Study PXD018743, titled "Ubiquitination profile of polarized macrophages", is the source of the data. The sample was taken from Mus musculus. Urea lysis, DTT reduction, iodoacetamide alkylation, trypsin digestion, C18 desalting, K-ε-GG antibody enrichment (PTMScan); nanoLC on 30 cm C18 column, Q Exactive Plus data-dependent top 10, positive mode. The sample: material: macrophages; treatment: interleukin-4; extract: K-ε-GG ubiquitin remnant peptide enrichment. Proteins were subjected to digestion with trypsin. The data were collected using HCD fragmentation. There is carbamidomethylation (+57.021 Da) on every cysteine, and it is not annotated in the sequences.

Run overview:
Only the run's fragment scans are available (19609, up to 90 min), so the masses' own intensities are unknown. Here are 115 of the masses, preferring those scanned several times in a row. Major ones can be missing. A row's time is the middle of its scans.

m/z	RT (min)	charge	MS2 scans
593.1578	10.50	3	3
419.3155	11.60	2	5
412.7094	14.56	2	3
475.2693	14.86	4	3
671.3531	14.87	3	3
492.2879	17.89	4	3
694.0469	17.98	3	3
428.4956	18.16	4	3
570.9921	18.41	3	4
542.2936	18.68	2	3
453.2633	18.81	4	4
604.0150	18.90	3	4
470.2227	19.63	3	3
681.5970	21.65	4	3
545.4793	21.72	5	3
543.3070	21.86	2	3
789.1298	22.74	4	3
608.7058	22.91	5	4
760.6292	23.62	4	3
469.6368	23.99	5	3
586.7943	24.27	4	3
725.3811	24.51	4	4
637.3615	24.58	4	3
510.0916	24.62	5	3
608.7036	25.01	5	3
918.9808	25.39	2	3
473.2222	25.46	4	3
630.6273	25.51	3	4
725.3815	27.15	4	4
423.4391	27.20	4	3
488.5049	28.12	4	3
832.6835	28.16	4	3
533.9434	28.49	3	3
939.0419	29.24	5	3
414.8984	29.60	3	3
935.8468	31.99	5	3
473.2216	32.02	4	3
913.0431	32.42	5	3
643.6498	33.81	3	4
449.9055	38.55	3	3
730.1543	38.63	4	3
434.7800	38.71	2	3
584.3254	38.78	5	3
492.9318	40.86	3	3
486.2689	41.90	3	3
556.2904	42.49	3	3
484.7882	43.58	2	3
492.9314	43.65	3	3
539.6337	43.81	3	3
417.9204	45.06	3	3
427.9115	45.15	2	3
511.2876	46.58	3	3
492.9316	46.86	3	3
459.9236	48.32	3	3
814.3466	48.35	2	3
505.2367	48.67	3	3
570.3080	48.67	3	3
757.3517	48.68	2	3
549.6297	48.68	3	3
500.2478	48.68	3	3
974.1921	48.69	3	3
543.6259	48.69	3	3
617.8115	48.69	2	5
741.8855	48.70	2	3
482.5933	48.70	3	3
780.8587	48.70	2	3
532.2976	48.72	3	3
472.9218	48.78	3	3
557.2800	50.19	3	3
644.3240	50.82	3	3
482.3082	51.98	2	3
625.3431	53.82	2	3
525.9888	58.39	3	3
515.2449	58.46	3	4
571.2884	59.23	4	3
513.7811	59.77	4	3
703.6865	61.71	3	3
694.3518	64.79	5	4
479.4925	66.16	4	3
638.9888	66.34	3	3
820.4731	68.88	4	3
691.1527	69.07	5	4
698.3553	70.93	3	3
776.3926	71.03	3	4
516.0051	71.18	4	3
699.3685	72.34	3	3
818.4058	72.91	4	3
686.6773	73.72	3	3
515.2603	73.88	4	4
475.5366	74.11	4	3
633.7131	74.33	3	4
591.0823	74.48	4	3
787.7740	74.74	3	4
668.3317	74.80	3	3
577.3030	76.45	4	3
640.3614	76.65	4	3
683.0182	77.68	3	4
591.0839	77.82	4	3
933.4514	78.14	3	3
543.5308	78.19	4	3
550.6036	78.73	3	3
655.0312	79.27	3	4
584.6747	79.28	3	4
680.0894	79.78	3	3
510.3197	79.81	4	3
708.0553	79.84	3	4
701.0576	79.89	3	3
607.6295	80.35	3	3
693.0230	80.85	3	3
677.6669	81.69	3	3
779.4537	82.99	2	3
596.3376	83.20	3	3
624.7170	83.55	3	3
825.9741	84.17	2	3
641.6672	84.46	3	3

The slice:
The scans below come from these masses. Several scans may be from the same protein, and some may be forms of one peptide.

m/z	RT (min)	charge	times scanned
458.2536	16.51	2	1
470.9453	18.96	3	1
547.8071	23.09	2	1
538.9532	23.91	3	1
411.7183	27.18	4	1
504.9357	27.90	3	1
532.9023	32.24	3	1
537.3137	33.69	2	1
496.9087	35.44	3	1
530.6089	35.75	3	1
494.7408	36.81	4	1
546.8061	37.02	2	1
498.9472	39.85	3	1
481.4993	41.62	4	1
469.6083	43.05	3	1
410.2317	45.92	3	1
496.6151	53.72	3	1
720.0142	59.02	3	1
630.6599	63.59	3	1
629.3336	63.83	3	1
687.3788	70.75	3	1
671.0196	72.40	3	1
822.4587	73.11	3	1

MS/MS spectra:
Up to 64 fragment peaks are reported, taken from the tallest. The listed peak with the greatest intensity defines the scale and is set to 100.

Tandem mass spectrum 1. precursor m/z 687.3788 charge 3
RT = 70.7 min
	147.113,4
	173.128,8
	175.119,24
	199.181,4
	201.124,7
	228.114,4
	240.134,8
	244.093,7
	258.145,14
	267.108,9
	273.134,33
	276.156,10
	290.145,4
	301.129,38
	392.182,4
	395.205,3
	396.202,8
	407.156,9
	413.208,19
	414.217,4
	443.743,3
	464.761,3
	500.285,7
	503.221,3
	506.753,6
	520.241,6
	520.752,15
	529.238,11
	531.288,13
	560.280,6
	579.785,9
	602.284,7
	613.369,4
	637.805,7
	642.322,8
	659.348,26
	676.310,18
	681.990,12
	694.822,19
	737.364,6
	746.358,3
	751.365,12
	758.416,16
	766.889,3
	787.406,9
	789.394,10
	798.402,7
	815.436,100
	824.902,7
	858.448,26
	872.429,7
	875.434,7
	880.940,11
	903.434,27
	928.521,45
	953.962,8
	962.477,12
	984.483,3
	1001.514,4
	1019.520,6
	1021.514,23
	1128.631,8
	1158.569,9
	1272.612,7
Interpretation: QDYLK(+114.04)GLSIIGVQQIDR [almost certain]
Assigned peaks:
m/z 175.119: y1
m/z 240.134: internal-GLS-H2O
m/z 244.093: b2
m/z 258.145: internal-GLS
m/z 290.145: y2
m/z 392.182: internal-DYL
m/z 407.156: b3
m/z 464.761: y8++
m/z 500.285: internal-K(+114.04)GLS
m/z 520.241: b4
m/z 531.288: y4
m/z 642.322: y5-NH3
m/z 659.348: y5
m/z 758.416: y6
m/z 798.402: y7-NH3
m/z 815.436: y7
m/z 928.521: y8
m/z 1001.514: b8-H2O
m/z 1019.520: b8
m/z 1128.631: y10
Probably co-isolated: HYLDFINHYANLFHEK, charge 3, m/z 687.67; its peaks: y1 147.113, y2 276.156, b2 301.129, b4 529.238, y4 560.280, b5 676.310, y6 787.406, b6 789.394, y7 858.448, b7 903.434, y8 1021.514, y9 1158.569, y10 1272.612

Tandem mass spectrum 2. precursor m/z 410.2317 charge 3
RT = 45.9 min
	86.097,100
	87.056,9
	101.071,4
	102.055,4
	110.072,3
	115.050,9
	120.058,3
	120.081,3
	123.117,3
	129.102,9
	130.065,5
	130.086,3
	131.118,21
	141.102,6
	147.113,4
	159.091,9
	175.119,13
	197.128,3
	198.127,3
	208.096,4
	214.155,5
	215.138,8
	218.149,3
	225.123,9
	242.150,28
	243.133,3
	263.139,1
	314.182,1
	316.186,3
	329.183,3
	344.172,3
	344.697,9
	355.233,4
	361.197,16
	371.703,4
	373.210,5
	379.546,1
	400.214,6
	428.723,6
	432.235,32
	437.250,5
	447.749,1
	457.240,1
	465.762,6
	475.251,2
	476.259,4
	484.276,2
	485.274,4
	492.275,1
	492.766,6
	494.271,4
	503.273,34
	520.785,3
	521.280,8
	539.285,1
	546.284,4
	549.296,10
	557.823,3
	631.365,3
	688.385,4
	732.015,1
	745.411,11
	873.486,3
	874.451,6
Interpretation: LQLEK(+114.04)AAWR [almost certain]
Assigned peaks:
m/z 86.097: L/I immonium
m/z 101.071: Q immonium
m/z 102.055: E immonium
m/z 159.091: W immonium
m/z 175.119: y1
m/z 214.155: a2
m/z 215.138: internal-LE-CO
m/z 225.123: b2-NH3
m/z 242.150: b2
m/z 243.133: internal-LE
m/z 314.182: internal-K(+114.04)A
m/z 344.172: y2-NH3
m/z 355.233: b3
m/z 361.197: y2
m/z 373.210: y5++
m/z 428.723: y6-H2O++
m/z 432.235: y3
m/z 484.276: b4
m/z 485.274: internal-LEK(+114.04)
m/z 494.271: y7++
m/z 503.273: y4
m/z 549.296: y8-H2O++
m/z 745.411: y5
m/z 874.451: y6

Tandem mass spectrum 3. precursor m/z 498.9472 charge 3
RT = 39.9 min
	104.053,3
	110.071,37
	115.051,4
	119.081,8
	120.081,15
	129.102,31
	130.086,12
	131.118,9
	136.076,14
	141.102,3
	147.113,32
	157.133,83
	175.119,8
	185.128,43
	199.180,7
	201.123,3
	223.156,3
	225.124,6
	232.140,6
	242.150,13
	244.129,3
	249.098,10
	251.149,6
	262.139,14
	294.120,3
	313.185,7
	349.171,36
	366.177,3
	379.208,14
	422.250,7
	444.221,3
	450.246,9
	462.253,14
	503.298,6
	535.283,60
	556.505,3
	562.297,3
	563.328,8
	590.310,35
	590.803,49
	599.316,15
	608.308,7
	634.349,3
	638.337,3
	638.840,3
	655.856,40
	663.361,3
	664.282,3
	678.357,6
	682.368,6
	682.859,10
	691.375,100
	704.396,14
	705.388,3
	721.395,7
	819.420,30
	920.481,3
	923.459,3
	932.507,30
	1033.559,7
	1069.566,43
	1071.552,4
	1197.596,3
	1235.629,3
Interpretation: IAIQHLDK(+114.04)ISDK [almost certain]
Assigned peaks:
m/z 110.071: H immonium
m/z 129.102: y1-H2O
m/z 130.086: y1-NH3
m/z 147.113: y1
m/z 157.133: a2
m/z 185.128: b2
m/z 201.123: internal-IS
m/z 223.156: internal-HL-CO
m/z 242.150: internal-IQ
m/z 244.129: y2-H2O
m/z 251.149: internal-HL
m/z 262.139: y2
m/z 313.185: internal-AIQ
m/z 349.171: y3
m/z 366.177: internal-HLD
m/z 379.208: internal-IQH
m/z 450.246: internal-AIQH
m/z 462.253: y4
m/z 535.283: y8++
m/z 563.328: b5
m/z 590.310: y9-H2O++
m/z 590.803: y9-NH3++
m/z 599.316: y9++
m/z 655.856: y10++
m/z 682.368: y11-H2O++
m/z 682.859: y11-NH3++
m/z 691.375: y11++
m/z 704.396: y5
m/z 819.420: y6
m/z 932.507: y7
m/z 1069.566: y8

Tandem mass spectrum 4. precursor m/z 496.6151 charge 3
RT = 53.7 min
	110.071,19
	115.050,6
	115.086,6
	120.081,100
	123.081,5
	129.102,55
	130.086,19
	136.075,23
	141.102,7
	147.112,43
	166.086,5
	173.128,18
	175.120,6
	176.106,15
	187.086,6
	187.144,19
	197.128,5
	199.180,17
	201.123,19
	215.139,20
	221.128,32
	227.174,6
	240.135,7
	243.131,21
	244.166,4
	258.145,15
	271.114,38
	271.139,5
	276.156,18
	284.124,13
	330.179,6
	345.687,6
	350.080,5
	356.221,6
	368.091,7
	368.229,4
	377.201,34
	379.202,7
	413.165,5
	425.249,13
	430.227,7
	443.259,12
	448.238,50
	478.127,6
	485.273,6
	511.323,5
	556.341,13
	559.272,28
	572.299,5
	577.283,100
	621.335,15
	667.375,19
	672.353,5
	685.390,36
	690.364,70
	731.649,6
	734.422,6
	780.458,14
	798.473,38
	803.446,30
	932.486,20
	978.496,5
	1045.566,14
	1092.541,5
Interpretation: LSK(+114.04)IELLEATEK [almost certain]
Assigned peaks:
m/z 129.102: y1-H2O
m/z 130.086: y1-NH3
m/z 147.112: y1
m/z 173.128: a2
m/z 199.180: internal-LL-CO
m/z 201.123: b2
m/z 215.139: internal-IE-CO
m/z 227.174: internal-LL
m/z 243.131: internal-IE
m/z 258.145: y2-H2O
m/z 276.156: y2
m/z 330.179: internal-SK(+114.04)
m/z 345.687: y6++
m/z 377.201: y3
m/z 425.249: b3-H2O
m/z 430.227: y4-H2O
m/z 443.259: b3
m/z 448.238: y4
m/z 485.273: internal-K(+114.04)IE
m/z 556.341: b4
m/z 559.272: y5-H2O
m/z 572.299: internal-SK(+114.04)IE
m/z 577.283: y5
m/z 667.375: b5-H2O
m/z 672.353: y6-H2O
m/z 685.390: b5
m/z 690.364: y6
m/z 780.458: b6-H2O
m/z 798.473: b6
m/z 803.446: y7
m/z 932.486: y8
m/z 1045.566: y9

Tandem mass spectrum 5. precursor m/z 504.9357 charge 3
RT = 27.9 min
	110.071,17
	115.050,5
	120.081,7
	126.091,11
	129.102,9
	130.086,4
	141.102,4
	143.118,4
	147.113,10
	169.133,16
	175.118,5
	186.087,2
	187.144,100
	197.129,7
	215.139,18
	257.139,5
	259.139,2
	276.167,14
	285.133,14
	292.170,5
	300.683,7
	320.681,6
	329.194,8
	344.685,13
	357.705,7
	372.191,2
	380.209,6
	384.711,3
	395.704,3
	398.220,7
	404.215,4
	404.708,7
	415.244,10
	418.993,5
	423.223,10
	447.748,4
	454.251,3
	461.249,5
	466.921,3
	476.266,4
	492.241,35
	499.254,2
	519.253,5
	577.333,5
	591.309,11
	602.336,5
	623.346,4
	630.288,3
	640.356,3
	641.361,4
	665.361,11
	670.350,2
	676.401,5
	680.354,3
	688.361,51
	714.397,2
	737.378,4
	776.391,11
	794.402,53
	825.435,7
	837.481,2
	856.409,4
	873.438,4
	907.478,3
Interpretation: HFLK(+114.04)GQPVSETR [almost certain]
Assigned peaks:
m/z 110.071: H immonium
m/z 120.081: F immonium
m/z 175.118: y1
m/z 257.139: a2
m/z 259.139: y2-NH3
m/z 276.167: y2
m/z 285.133: b2
m/z 320.681: b4++
m/z 344.685: y6++
m/z 380.209: b3-H2O
m/z 398.220: b3
m/z 404.215: b6-H2O++
m/z 404.708: b6-NH3++
m/z 492.241: y4
m/z 499.254: prec-NH3+++
m/z 591.309: y5
m/z 640.356: b4
m/z 670.350: y6-H2O
m/z 680.354: b5-NH3
m/z 688.361: y6
m/z 825.435: b6
m/z 856.409: y8-NH3
m/z 873.438: y8

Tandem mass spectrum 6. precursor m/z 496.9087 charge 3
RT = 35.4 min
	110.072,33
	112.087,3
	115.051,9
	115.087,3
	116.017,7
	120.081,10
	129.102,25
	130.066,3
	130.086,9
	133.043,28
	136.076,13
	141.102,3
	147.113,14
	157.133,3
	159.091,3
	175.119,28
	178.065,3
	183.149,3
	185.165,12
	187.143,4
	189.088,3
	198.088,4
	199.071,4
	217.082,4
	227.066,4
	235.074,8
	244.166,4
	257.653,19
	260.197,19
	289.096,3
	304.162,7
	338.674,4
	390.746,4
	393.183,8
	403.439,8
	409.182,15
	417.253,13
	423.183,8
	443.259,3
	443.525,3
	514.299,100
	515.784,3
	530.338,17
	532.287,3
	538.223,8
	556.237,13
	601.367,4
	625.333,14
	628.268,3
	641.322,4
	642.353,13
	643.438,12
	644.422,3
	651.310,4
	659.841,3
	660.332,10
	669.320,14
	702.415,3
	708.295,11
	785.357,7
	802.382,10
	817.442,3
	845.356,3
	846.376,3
Interpretation: EDSK(+114.04)LCQPLER [almost certain]
Assigned peaks:
m/z 112.087: R-NH3 immonium
m/z 133.043: C(cam) immonium
m/z 175.119: y1
m/z 217.082: a2
m/z 227.066: b2-H2O
m/z 257.653: y4++
m/z 289.096: internal-CQ
m/z 304.162: y2
m/z 393.183: y6-NH3++
m/z 443.259: internal-SK(+114.04)L
m/z 514.299: y4
m/z 556.237: b4-H2O
m/z 625.333: y5-NH3
m/z 642.353: y5
m/z 669.320: b5-H2O
m/z 785.357: y6-NH3
m/z 802.382: y6

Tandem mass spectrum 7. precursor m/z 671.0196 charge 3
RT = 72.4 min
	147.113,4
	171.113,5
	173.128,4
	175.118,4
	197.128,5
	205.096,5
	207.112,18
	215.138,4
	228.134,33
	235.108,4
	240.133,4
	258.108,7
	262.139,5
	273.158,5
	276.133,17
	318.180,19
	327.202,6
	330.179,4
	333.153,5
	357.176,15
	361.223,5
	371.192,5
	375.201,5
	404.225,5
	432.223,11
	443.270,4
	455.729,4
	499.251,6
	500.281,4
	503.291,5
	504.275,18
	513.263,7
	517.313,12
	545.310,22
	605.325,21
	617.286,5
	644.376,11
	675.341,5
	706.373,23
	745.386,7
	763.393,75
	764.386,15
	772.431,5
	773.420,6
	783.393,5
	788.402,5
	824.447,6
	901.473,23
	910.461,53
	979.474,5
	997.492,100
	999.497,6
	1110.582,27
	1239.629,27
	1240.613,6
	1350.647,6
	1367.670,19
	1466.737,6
Interpretation: LGFAGVVQEISFGTTK(+114.04)DK [almost certain]
Assigned peaks:
m/z 147.113: y1
m/z 171.113: b2
m/z 205.096: internal-GF
m/z 207.112: internal-SF-CO
m/z 228.134: internal-VQ
m/z 235.108: internal-SF
m/z 258.108: internal-QE
m/z 262.139: y2
m/z 276.133: internal-GFA
m/z 318.180: b3
m/z 327.202: internal-VVQ
m/z 333.153: internal-GFAG
m/z 357.176: internal-VQE
m/z 371.192: internal-QEI
m/z 375.201: internal-FAGV
m/z 455.729: y7++
m/z 499.251: y8++
m/z 504.275: y3
m/z 517.313: a6
m/z 545.310: b6
m/z 605.325: y4
m/z 644.376: b7
m/z 675.341: y11-H2O++
m/z 706.373: y5
m/z 745.386: y6-H2O
m/z 763.393: y6
m/z 772.431: b8
m/z 901.473: b9
m/z 910.461: y7
m/z 979.474: y8-H2O
m/z 997.492: y8
m/z 1110.582: y9
m/z 1239.629: y10
m/z 1350.647: y11-NH3
m/z 1367.670: y11
m/z 1466.737: y12

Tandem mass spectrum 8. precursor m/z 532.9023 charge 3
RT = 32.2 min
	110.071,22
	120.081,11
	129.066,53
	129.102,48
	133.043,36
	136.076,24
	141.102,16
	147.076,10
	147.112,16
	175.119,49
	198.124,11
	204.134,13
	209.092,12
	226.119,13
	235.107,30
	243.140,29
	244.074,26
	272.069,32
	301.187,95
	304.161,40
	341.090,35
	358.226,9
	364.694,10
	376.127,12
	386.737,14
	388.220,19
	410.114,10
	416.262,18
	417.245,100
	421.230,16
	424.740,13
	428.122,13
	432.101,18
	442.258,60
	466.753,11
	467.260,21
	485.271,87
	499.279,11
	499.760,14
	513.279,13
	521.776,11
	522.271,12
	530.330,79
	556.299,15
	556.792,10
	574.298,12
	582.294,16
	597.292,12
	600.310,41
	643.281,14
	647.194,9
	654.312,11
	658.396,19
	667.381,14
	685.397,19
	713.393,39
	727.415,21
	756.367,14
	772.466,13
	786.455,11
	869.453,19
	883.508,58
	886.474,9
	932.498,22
Interpretation: ECCSQCK(+114.04)ILER [almost certain]
Assigned peaks:
m/z 133.043: C(cam) immonium
m/z 175.119: y1
m/z 272.069: b2-H2O
m/z 304.161: y2
m/z 376.127: internal-CSQ
m/z 386.737: y5++
m/z 417.245: y3
m/z 432.101: b3-H2O
m/z 466.753: y6++
m/z 521.776: y7-H2O++
m/z 522.271: y7-NH3++
m/z 530.330: y4
m/z 574.298: y8++
m/z 647.194: b5-H2O
m/z 654.312: y9++
m/z 772.466: y5
m/z 932.498: y6

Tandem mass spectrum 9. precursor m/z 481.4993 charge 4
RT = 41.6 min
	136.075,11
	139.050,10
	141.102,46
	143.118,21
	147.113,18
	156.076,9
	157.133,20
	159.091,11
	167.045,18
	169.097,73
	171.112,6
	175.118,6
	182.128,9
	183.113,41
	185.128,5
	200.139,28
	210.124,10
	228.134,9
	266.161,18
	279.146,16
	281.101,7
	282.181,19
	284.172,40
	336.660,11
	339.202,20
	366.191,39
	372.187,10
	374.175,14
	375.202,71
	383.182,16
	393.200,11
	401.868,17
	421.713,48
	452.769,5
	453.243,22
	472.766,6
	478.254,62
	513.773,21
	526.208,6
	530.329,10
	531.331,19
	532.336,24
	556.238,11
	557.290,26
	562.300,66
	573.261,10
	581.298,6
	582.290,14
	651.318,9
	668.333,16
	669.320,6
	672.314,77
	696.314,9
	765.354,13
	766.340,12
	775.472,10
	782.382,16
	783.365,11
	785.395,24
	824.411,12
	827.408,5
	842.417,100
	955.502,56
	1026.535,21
Interpretation: QVK(+114.04)ESNPALGIDCLHK [almost certain]
Assigned peaks:
m/z 141.102: internal-PA-CO
m/z 143.118: internal-LG-CO
m/z 147.113: y1
m/z 157.133: internal-AL-CO
m/z 169.097: internal-PA
m/z 171.112: internal-LG
m/z 185.128: internal-AL
m/z 200.139: a2
m/z 210.124: b2-H2O
m/z 228.134: b2
m/z 266.161: y2-H2O
m/z 279.146: y4++
m/z 282.181: internal-PAL
m/z 284.172: y2
m/z 336.660: y5++
m/z 339.202: internal-PALG
m/z 372.187: internal-K(+114.04)E
m/z 375.202: y10+++
m/z 393.200: y6++
m/z 421.713: y7++
m/z 453.243: b3-NH3
m/z 478.254: y8++
m/z 513.773: y9++
m/z 526.208: internal-DCLH
m/z 557.290: y4
m/z 562.300: y10++
m/z 573.261: internal-K(+114.04)ESN
m/z 581.298: b4-H2O
m/z 582.290: b4-NH3
m/z 668.333: b5-H2O
m/z 669.320: b5-NH3
m/z 672.314: y5
m/z 782.382: b6-H2O
m/z 783.365: b6-NH3
m/z 785.395: y6
m/z 824.411: y7-H2O
m/z 842.417: y7
m/z 955.502: y8
m/z 1026.535: y9

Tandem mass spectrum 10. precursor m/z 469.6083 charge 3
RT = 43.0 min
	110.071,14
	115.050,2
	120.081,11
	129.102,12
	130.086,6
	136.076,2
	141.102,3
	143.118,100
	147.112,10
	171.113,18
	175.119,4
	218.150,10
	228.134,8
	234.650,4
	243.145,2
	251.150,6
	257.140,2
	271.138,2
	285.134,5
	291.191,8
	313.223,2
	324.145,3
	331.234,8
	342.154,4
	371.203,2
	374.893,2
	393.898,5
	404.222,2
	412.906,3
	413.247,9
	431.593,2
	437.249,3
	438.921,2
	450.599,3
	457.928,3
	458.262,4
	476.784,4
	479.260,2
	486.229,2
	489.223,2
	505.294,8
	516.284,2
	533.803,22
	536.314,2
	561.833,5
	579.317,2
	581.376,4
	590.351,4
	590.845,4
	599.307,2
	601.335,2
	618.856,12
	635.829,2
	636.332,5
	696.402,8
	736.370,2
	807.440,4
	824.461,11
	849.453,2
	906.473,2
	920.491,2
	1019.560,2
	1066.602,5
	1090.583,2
Interpretation: GLGIK(+114.04)QDIHLAK [almost certain]
Assigned peaks:
m/z 110.071: H immonium
m/z 129.102: y1-H2O
m/z 130.086: y1-NH3
m/z 143.118: a2
m/z 147.112: y1
m/z 171.113: b2
m/z 218.150: y2
m/z 228.134: b3
m/z 234.650: y4++
m/z 251.150: internal-IH
m/z 291.191: y5++
m/z 313.223: y3-H2O
m/z 331.234: y3
m/z 371.203: internal-K(+114.04)Q
m/z 393.898: y9+++
m/z 404.222: y7-NH3++
m/z 412.906: y10+++
m/z 413.247: internal-GIK(+114.04)
m/z 450.599: y11+++
m/z 479.260: internal-DIHL
m/z 486.229: internal-K(+114.04)QD
m/z 533.803: y8++
m/z 581.376: y5
m/z 618.856: y10++
m/z 696.402: y6
m/z 807.440: y7-NH3
m/z 824.461: y7
m/z 1066.602: y8

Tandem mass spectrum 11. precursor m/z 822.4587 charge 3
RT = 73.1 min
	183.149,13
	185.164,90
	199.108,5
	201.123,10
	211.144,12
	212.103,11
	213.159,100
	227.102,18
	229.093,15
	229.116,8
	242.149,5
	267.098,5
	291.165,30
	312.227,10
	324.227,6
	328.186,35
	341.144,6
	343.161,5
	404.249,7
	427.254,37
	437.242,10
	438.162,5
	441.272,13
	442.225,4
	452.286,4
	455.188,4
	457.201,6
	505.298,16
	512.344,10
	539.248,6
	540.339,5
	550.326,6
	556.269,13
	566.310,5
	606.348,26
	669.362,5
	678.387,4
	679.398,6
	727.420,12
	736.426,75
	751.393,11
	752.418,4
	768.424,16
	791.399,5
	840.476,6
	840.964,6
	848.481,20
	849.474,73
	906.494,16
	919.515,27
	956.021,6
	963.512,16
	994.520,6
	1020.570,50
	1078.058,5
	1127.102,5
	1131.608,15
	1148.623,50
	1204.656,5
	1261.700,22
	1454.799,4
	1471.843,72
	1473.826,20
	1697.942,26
Interpretation: VLVDINNPEPLIQTAK(+114.04)TTLGSK [almost certain]
Assigned peaks:
m/z 183.149: internal-PL-CO
m/z 185.164: a2
m/z 199.108: internal-PE-CO
m/z 201.123: internal-DI-CO
m/z 211.144: internal-PL
m/z 212.103: internal-NP
m/z 213.159: b2
m/z 227.102: internal-PE
m/z 229.093: internal-NN
m/z 229.116: internal-DI
m/z 242.149: internal-IQ
m/z 291.165: y3
m/z 312.227: b3
m/z 324.227: internal-PLI
m/z 328.186: internal-LVD
m/z 341.144: internal-NPE
m/z 343.161: internal-DIN
m/z 404.249: y4
m/z 427.254: b4
m/z 441.272: internal-LVDI
m/z 442.225: internal-VDIN
m/z 452.286: internal-PLIQ
m/z 455.188: internal-NNPE
m/z 457.201: internal-DINN
m/z 505.298: y5
m/z 512.344: a5
m/z 540.339: b5
m/z 606.348: y6
m/z 727.420: y13-H2O++
m/z 736.426: y13++
m/z 751.393: b7-NH3
m/z 768.424: b7
m/z 840.476: y15-H2O++
m/z 840.964: y15-NH3++
m/z 848.481: y7
m/z 849.474: y15++
m/z 906.494: y16++
m/z 919.515: y8
m/z 963.512: y17++
m/z 994.520: b9
m/z 1020.570: y9
m/z 1127.102: y20++
m/z 1131.608: y10-NH3
m/z 1148.623: y10
m/z 1204.656: b11
m/z 1261.700: y11
m/z 1454.799: y13-NH3
m/z 1471.843: y13
m/z 1697.942: y15

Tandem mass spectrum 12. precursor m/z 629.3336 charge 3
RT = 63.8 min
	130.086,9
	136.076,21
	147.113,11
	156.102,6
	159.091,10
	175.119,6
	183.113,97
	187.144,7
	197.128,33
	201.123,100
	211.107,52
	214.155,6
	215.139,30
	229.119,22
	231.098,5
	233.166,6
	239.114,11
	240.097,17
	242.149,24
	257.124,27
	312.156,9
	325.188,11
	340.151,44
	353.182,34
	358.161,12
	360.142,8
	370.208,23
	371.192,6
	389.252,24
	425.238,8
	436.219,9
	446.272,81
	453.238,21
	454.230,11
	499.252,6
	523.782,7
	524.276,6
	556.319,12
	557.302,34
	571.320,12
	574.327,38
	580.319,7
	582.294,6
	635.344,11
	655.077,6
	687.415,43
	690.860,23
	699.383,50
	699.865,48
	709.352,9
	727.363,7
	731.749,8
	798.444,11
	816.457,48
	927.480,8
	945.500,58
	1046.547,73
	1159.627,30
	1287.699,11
Interpretation: EVEIQQLTEELQGK(+114.04)K [almost certain]
Assigned peaks:
m/z 130.086: y1-NH3
m/z 147.113: y1
m/z 187.144: internal-LT-CO
m/z 197.128: internal-LT-H2O
m/z 201.123: a2
m/z 211.107: b2-H2O
m/z 214.155: internal-IQ-CO
m/z 215.139: internal-LT
m/z 229.119: b2
m/z 231.098: internal-TE
m/z 242.149: internal-IQ
m/z 257.124: internal-QQ
m/z 340.151: b3-H2O
m/z 353.182: internal-EIQ-H2O
m/z 358.161: b3
m/z 360.142: internal-TEE
m/z 370.208: internal-IQQ
m/z 371.192: internal-EIQ
m/z 389.252: y2
m/z 446.272: y3
m/z 453.238: b4-H2O
m/z 499.252: internal-EIQQ
m/z 523.782: y8++
m/z 556.319: y4-H2O
m/z 557.302: y4-NH3
m/z 571.320: y9-H2O++
m/z 574.327: y4
m/z 580.319: y9++
m/z 635.344: y10-H2O++
m/z 687.415: y5
m/z 699.865: y11-NH3++
m/z 709.352: b6-H2O
m/z 727.363: b6
m/z 798.444: y6-H2O
m/z 816.457: y6
m/z 945.500: y7
m/z 1046.547: y8
m/z 1159.627: y9
m/z 1287.699: y10

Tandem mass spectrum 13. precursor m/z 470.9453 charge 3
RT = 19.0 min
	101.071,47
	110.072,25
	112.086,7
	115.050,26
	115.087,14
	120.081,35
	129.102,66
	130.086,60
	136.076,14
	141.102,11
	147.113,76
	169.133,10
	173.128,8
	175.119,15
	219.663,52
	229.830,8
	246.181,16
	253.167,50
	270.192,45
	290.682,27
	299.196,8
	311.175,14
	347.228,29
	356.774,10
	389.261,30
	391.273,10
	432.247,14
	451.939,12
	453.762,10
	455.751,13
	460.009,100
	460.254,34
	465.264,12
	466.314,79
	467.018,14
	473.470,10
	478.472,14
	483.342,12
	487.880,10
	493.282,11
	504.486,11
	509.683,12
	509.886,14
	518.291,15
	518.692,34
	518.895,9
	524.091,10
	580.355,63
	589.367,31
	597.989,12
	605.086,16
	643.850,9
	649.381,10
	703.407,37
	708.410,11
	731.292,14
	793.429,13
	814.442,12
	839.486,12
Interpretation: LRPVNQNK(+114.04)TVK [almost certain]
Assigned peaks:
m/z 101.071: Q immonium
m/z 112.086: R-NH3 immonium
m/z 129.102: y1-H2O
m/z 130.086: y1-NH3
m/z 147.113: y1
m/z 175.119: b3-H2O++
m/z 246.181: y2
m/z 253.167: b2-NH3
m/z 270.192: b2
m/z 290.682: b5++
m/z 347.228: y3
m/z 465.264: prec-NH3+++
m/z 466.314: b4
m/z 580.355: b5
m/z 589.367: y4
m/z 703.407: y5
m/z 708.410: b6
m/z 814.442: y6-NH3

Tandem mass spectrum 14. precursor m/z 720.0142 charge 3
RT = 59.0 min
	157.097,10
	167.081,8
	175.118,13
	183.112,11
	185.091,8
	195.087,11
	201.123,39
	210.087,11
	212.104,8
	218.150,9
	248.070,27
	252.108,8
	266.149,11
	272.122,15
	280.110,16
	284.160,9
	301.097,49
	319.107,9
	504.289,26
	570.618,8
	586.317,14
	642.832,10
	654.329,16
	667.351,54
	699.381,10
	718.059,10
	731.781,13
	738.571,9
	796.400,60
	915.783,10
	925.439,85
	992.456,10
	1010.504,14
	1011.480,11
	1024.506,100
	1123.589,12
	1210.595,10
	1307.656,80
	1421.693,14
Interpretation: ASCFTGLNPSVVEEYSK(+114.04)R [almost certain]
Assigned peaks:
m/z 157.097: internal-PS-CO
m/z 167.081: internal-PS-H2O
m/z 175.118: y1
m/z 185.091: internal-PS
m/z 212.104: internal-NP
m/z 248.070: internal-SC
m/z 266.149: internal-PSV-H2O
m/z 284.160: internal-PSV
m/z 301.097: b3-H2O
m/z 319.107: b3
m/z 504.289: y3
m/z 654.329: y10++
m/z 667.351: y4
m/z 796.400: y5
m/z 925.439: y6
m/z 992.456: b17++
m/z 1024.506: y7
m/z 1123.589: y8
m/z 1210.595: y9
m/z 1307.656: y10
m/z 1421.693: y11

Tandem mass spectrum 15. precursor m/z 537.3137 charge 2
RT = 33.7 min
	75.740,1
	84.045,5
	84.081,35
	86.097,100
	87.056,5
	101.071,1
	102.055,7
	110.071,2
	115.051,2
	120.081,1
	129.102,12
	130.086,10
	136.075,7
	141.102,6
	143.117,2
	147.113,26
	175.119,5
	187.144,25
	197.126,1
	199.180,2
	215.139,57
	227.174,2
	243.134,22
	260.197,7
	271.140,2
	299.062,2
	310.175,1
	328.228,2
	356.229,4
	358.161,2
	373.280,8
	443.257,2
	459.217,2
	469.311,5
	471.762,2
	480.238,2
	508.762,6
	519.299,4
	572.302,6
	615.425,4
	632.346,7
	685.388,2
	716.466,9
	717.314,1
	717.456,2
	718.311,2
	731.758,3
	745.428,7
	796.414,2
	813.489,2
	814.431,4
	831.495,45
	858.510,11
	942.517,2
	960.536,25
Interpretation: LEDTK(+114.04)LIK [almost certain]
Assigned peaks:
m/z 84.045: E-H2O immonium
m/z 84.081: K-NH3 immonium
m/z 86.097: L/I immonium
m/z 102.055: E immonium
m/z 129.102: y1-H2O
m/z 130.086: y1-NH3
m/z 147.113: y1
m/z 199.180: internal-LI-CO
m/z 215.139: a2
m/z 227.174: internal-LI
m/z 243.134: b2
m/z 260.197: y2
m/z 356.229: internal-K(+114.04)L
m/z 358.161: b3
m/z 373.280: y3
m/z 459.217: internal-DTK(+114.04)
m/z 469.311: internal-K(+114.04)LI
m/z 471.762: y7-H2O++
m/z 572.302: internal-DTK(+114.04)L
m/z 716.466: y5
m/z 796.414: b6-H2O
m/z 813.489: y6-H2O
m/z 814.431: b6
m/z 831.495: y6
m/z 942.517: y7-H2O
m/z 960.536: y7

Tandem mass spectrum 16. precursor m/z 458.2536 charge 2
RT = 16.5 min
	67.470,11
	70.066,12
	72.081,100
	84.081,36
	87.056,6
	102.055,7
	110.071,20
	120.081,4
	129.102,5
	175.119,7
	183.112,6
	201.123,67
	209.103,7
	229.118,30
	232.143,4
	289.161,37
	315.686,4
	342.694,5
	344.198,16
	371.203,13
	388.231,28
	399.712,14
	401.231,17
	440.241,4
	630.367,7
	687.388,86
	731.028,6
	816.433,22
Interpretation: VEGK(+114.04)VGGR [almost certain]
Assigned peaks:
m/z 72.081: V immonium
m/z 102.055: E immonium
m/z 175.119: y1
m/z 201.123: a2
m/z 229.118: b2
m/z 232.143: y2
m/z 289.161: y3
m/z 315.686: y5++
m/z 344.198: y6++
m/z 371.203: b7++
m/z 388.231: y4
m/z 399.712: y7-H2O++
m/z 630.367: y5
m/z 687.388: y6
m/z 816.433: y7

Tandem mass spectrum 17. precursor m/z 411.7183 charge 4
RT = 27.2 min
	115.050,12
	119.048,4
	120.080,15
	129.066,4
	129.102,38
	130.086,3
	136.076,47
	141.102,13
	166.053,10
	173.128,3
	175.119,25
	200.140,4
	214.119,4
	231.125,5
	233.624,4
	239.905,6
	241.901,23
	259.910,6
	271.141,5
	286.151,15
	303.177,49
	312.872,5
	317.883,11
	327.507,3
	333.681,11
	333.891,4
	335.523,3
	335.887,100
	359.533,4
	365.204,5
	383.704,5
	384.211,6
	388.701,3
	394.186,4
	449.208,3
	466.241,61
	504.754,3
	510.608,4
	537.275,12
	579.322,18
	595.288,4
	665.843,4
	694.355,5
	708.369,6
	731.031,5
Interpretation: AKHEEVK(+114.04)ELYQR [highly likely]
Assigned peaks:
m/z 136.076: Y immonium
m/z 175.119: y1
m/z 200.140: b2
m/z 233.624: b4++
m/z 286.151: y2-NH3
m/z 303.177: y2
m/z 466.241: b4
m/z 579.322: y4
m/z 595.288: b5
m/z 694.355: b6
m/z 708.369: y5

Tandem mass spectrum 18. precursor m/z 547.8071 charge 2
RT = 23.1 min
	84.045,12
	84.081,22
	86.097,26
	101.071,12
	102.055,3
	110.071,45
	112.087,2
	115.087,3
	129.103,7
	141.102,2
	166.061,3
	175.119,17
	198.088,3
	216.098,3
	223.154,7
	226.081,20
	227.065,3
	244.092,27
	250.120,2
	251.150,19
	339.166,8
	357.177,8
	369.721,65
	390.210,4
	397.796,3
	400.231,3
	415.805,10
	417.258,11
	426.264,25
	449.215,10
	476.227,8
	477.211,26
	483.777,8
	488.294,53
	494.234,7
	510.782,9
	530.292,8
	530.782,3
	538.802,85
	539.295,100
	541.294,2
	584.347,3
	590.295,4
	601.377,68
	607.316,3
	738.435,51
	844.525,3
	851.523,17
Interpretation: QDIHLAK(+114.04)R [almost certain]
Assigned peaks:
m/z 84.045: Q-NH3 immonium
m/z 86.097: L/I immonium
m/z 101.071: a1
m/z 110.071: H immonium
m/z 112.087: R-NH3 immonium
m/z 175.119: y1
m/z 216.098: a2
m/z 223.154: internal-IH-CO
m/z 226.081: b2-H2O
m/z 227.065: b2-NH3
m/z 244.092: b2
m/z 251.150: internal-IH
m/z 339.166: b3-H2O
m/z 357.177: b3
m/z 369.721: y5++
m/z 400.231: y2-NH3
m/z 417.258: y2
m/z 426.264: y6++
m/z 476.227: b4-H2O
m/z 477.211: b4-NH3
m/z 483.777: y7++
m/z 488.294: y3
m/z 494.234: b4
m/z 538.802: prec-H2O++
m/z 539.295: prec-NH3++
m/z 584.347: y4-NH3
m/z 590.295: b5-NH3
m/z 601.377: y4
m/z 607.316: b5
m/z 738.435: y5
m/z 851.523: y6

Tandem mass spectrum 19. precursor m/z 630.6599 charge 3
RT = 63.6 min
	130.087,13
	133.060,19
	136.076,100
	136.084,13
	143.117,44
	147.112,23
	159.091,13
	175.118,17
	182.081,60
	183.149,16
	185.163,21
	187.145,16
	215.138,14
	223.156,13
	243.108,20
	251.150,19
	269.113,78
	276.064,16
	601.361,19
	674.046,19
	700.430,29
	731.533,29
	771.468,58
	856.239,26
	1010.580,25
Interpretation: NQLNEDYK(+114.04)AVNNLLK [highly likely]
Assigned peaks:
m/z 130.087: y1-NH3
m/z 136.076: Y immonium
m/z 147.112: y1
m/z 187.145: y3++
m/z 243.108: b2
m/z 601.361: y5
m/z 700.430: y6
m/z 771.468: y7

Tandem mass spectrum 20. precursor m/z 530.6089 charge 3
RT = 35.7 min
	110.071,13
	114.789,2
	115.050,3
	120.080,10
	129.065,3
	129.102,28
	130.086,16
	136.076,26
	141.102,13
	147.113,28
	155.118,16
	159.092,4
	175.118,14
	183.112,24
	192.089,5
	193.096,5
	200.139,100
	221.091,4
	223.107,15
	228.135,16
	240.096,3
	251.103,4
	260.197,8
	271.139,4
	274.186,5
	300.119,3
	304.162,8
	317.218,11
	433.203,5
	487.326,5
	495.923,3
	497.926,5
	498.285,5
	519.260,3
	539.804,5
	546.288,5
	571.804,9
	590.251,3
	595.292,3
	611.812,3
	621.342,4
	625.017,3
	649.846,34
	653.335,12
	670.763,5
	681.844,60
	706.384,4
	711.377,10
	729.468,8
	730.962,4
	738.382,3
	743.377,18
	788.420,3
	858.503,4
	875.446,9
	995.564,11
Interpretation: NLGYM(+15.99)HEK(+114.04)GLGIK [almost certain]
Assigned peaks:
m/z 110.071: H immonium
m/z 129.102: y1-H2O
m/z 130.086: y1-NH3
m/z 136.076: Y immonium
m/z 147.113: y1
m/z 193.096: internal-GY-CO
m/z 200.139: a2
m/z 221.091: internal-GY
m/z 228.135: b2
m/z 260.197: y2
m/z 317.218: y3
m/z 487.326: y5
m/z 498.285: y8++
m/z 539.804: y9-CH4SO++
m/z 571.804: y9++
m/z 649.846: y11-CH4SO++
m/z 653.335: y10++
m/z 681.844: y11++
m/z 706.384: y12-CH4SO++
m/z 729.468: y6
m/z 738.382: y12++
m/z 858.503: y7
m/z 995.564: y8

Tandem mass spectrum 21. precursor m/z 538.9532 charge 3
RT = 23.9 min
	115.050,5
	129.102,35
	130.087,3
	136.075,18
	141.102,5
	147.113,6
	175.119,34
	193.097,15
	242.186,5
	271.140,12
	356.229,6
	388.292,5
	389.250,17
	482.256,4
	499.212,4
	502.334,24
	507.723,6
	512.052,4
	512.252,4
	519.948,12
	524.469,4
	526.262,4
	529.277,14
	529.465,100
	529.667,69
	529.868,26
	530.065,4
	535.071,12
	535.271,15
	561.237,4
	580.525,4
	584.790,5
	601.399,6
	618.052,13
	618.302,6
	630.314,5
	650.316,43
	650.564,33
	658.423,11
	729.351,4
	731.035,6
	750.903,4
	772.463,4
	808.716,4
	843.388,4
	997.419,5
Interpretation: KIDENENNGVLK(+114.04)K [almost certain]
Assigned peaks:
m/z 129.102: y1-H2O
m/z 130.087: y1-NH3
m/z 147.113: y1
m/z 242.186: b2
m/z 389.250: y2
m/z 499.212: b9-NH3++
m/z 502.334: y3
m/z 507.723: b9++
m/z 601.399: y4
m/z 658.423: y5
m/z 729.351: b6
m/z 772.463: y6
m/z 843.388: b7
m/z 997.419: b9-NH3

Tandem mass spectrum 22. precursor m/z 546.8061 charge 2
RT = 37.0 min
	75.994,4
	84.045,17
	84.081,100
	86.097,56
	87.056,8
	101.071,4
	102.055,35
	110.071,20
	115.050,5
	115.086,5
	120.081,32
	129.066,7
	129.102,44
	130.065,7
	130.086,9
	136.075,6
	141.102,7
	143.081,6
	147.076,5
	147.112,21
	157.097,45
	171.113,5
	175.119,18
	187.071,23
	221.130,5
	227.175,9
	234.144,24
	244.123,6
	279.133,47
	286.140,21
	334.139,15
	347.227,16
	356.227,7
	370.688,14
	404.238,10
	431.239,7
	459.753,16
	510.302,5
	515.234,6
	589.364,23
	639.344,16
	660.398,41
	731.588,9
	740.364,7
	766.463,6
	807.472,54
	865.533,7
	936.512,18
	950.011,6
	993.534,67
Interpretation: VGEFAK(+114.04)LSK [almost certain]
Assigned peaks:
m/z 84.045: E-H2O immonium
m/z 84.081: K-NH3 immonium
m/z 86.097: L/I immonium
m/z 102.055: E immonium
m/z 120.081: F immonium
m/z 129.102: a2
m/z 130.086: y1-NH3
m/z 147.112: y1
m/z 157.097: b2
m/z 187.071: internal-GE
m/z 234.144: y2
m/z 286.140: b3
m/z 334.139: internal-GEF
m/z 347.227: y3
m/z 356.227: internal-K(+114.04)L
m/z 404.238: y6++
m/z 459.753: y7-H2O++
m/z 589.364: y4
m/z 660.398: y5
m/z 807.472: y6
m/z 936.512: y7
m/z 993.534: y8

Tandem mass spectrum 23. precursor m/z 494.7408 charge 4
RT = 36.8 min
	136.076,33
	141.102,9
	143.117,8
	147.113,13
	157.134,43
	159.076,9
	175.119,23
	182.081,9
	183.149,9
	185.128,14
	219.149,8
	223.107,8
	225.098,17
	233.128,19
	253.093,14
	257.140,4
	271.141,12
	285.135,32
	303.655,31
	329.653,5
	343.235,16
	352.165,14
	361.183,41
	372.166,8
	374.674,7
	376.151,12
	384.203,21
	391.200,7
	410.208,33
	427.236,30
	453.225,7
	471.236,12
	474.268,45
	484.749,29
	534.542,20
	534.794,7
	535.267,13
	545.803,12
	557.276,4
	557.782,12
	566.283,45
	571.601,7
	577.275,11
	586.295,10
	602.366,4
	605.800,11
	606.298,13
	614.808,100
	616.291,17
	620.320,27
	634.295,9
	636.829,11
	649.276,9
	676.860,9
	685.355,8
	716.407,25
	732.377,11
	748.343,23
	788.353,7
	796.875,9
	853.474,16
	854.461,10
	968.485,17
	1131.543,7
Interpretation: VFHSYNPYDHK(+114.04)IGER [almost certain]
Assigned peaks:
m/z 136.076: Y immonium
m/z 175.119: y1
m/z 219.149: a2
m/z 225.098: internal-HS
m/z 253.093: internal-DH
m/z 257.140: internal-FH-CO
m/z 285.135: internal-FH
m/z 361.183: y3
m/z 372.166: internal-FHS
m/z 374.674: b6++
m/z 376.151: internal-PYD
m/z 384.203: b3
m/z 410.208: y9+++
m/z 427.236: y6++
m/z 453.225: b4-H2O
m/z 471.236: b4
m/z 474.268: y4
m/z 484.749: y7++
m/z 557.276: y8-H2O++
m/z 566.283: y8++
m/z 577.275: y13+++
m/z 605.800: y9-H2O++
m/z 606.298: y9-NH3++
m/z 614.808: y9++
m/z 616.291: b5-H2O
m/z 634.295: b5
m/z 716.407: y5
m/z 748.343: b6
m/z 796.875: y12++
m/z 968.485: y7

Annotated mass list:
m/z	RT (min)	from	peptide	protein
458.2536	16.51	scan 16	VEGK(+114.04)VGGR	Cct5
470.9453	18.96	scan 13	LRPVNQNK(+114.04)TVK	Fxr1
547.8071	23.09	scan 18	QDIHLAK(+114.04)R	Sel1l
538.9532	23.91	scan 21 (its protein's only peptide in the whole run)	KIDENENNGVLK(+114.04)K	Dcaf8 (rests on one peptide)
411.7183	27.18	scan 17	AKHEEVK(+114.04)ELYQR	Usp48
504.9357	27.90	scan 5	HFLK(+114.04)GQPVSETR	Cdkal1
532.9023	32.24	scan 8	ECCSQCK(+114.04)ILER	Usp48
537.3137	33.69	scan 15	LEDTK(+114.04)LIK	Cct5
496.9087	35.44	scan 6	EDSK(+114.04)LCQPLER	Usp48
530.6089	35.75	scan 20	NLGYM(+15.99)HEK(+114.04)GLGIK	Sel1l
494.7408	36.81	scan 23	VFHSYNPYDHK(+114.04)IGER	Cdkal1
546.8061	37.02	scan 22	VGEFAK(+114.04)LSK	Smc5
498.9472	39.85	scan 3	IAIQHLDK(+114.04)ISDK	Cct5
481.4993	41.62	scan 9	QVK(+114.04)ESNPALGIDCLHK	Cct5
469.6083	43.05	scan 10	GLGIK(+114.04)QDIHLAK	Sel1l
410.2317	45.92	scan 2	LQLEK(+114.04)AAWR	Usp48
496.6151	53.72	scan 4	LSK(+114.04)IELLEATEK	Smc5
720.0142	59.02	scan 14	ASCFTGLNPSVVEEYSK(+114.04)R	Smc5
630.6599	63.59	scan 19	NQLNEDYK(+114.04)AVNNLLK	Usp48
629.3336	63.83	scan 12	EVEIQQLTEELQGK(+114.04)K	Smc5
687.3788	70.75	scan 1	QDYLK(+114.04)GLSIIGVQQIDR	Cdkal1
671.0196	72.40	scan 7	LGFAGVVQEISFGTTK(+114.04)DK	Cct5
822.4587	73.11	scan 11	VLVDINNPEPLIQTAK(+114.04)TTLGSK	Cct5

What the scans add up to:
- Scans 1, 5 and 23: 3 peptides of Threonylcarbamoyladenosine tRNA methylthiotransferase (Cdkal1, Q91WE6). These scans cover residues 145-161, 422-436 and 484-495 of its 578 residues.
- Scans 2, 6, 8, 17 and 19: 5 peptides of Ubiquitin carboxyl-terminal hydrolase 48 (Usp48, Q3V0C5). These scans cover residues 5-13, 466-477, 568-582, 689-699 and 790-800 of its 1052 residues.
- Scans 3, 7, 9, 11, 15 and 16: 6 peptides of T-complex protein 1 subunit epsilon (Cct5, P80316). These scans cover residues 143-176, 211-226, 353-370 and 481-496 of its 541 residues.
- Scans 4, 12, 14 and 22: 4 peptides of Structural maintenance of chromosomes protein 5 (Smc5, Q8CG46). These scans cover residues 184-201 and 879-911 of its 1101 residues.
- Scans 10, 18 and 20: 3 peptides of Protein sel-1 homolog 1 (Sel1l, Q9Z2G6). These scans cover residues 665-685 of its 790 residues.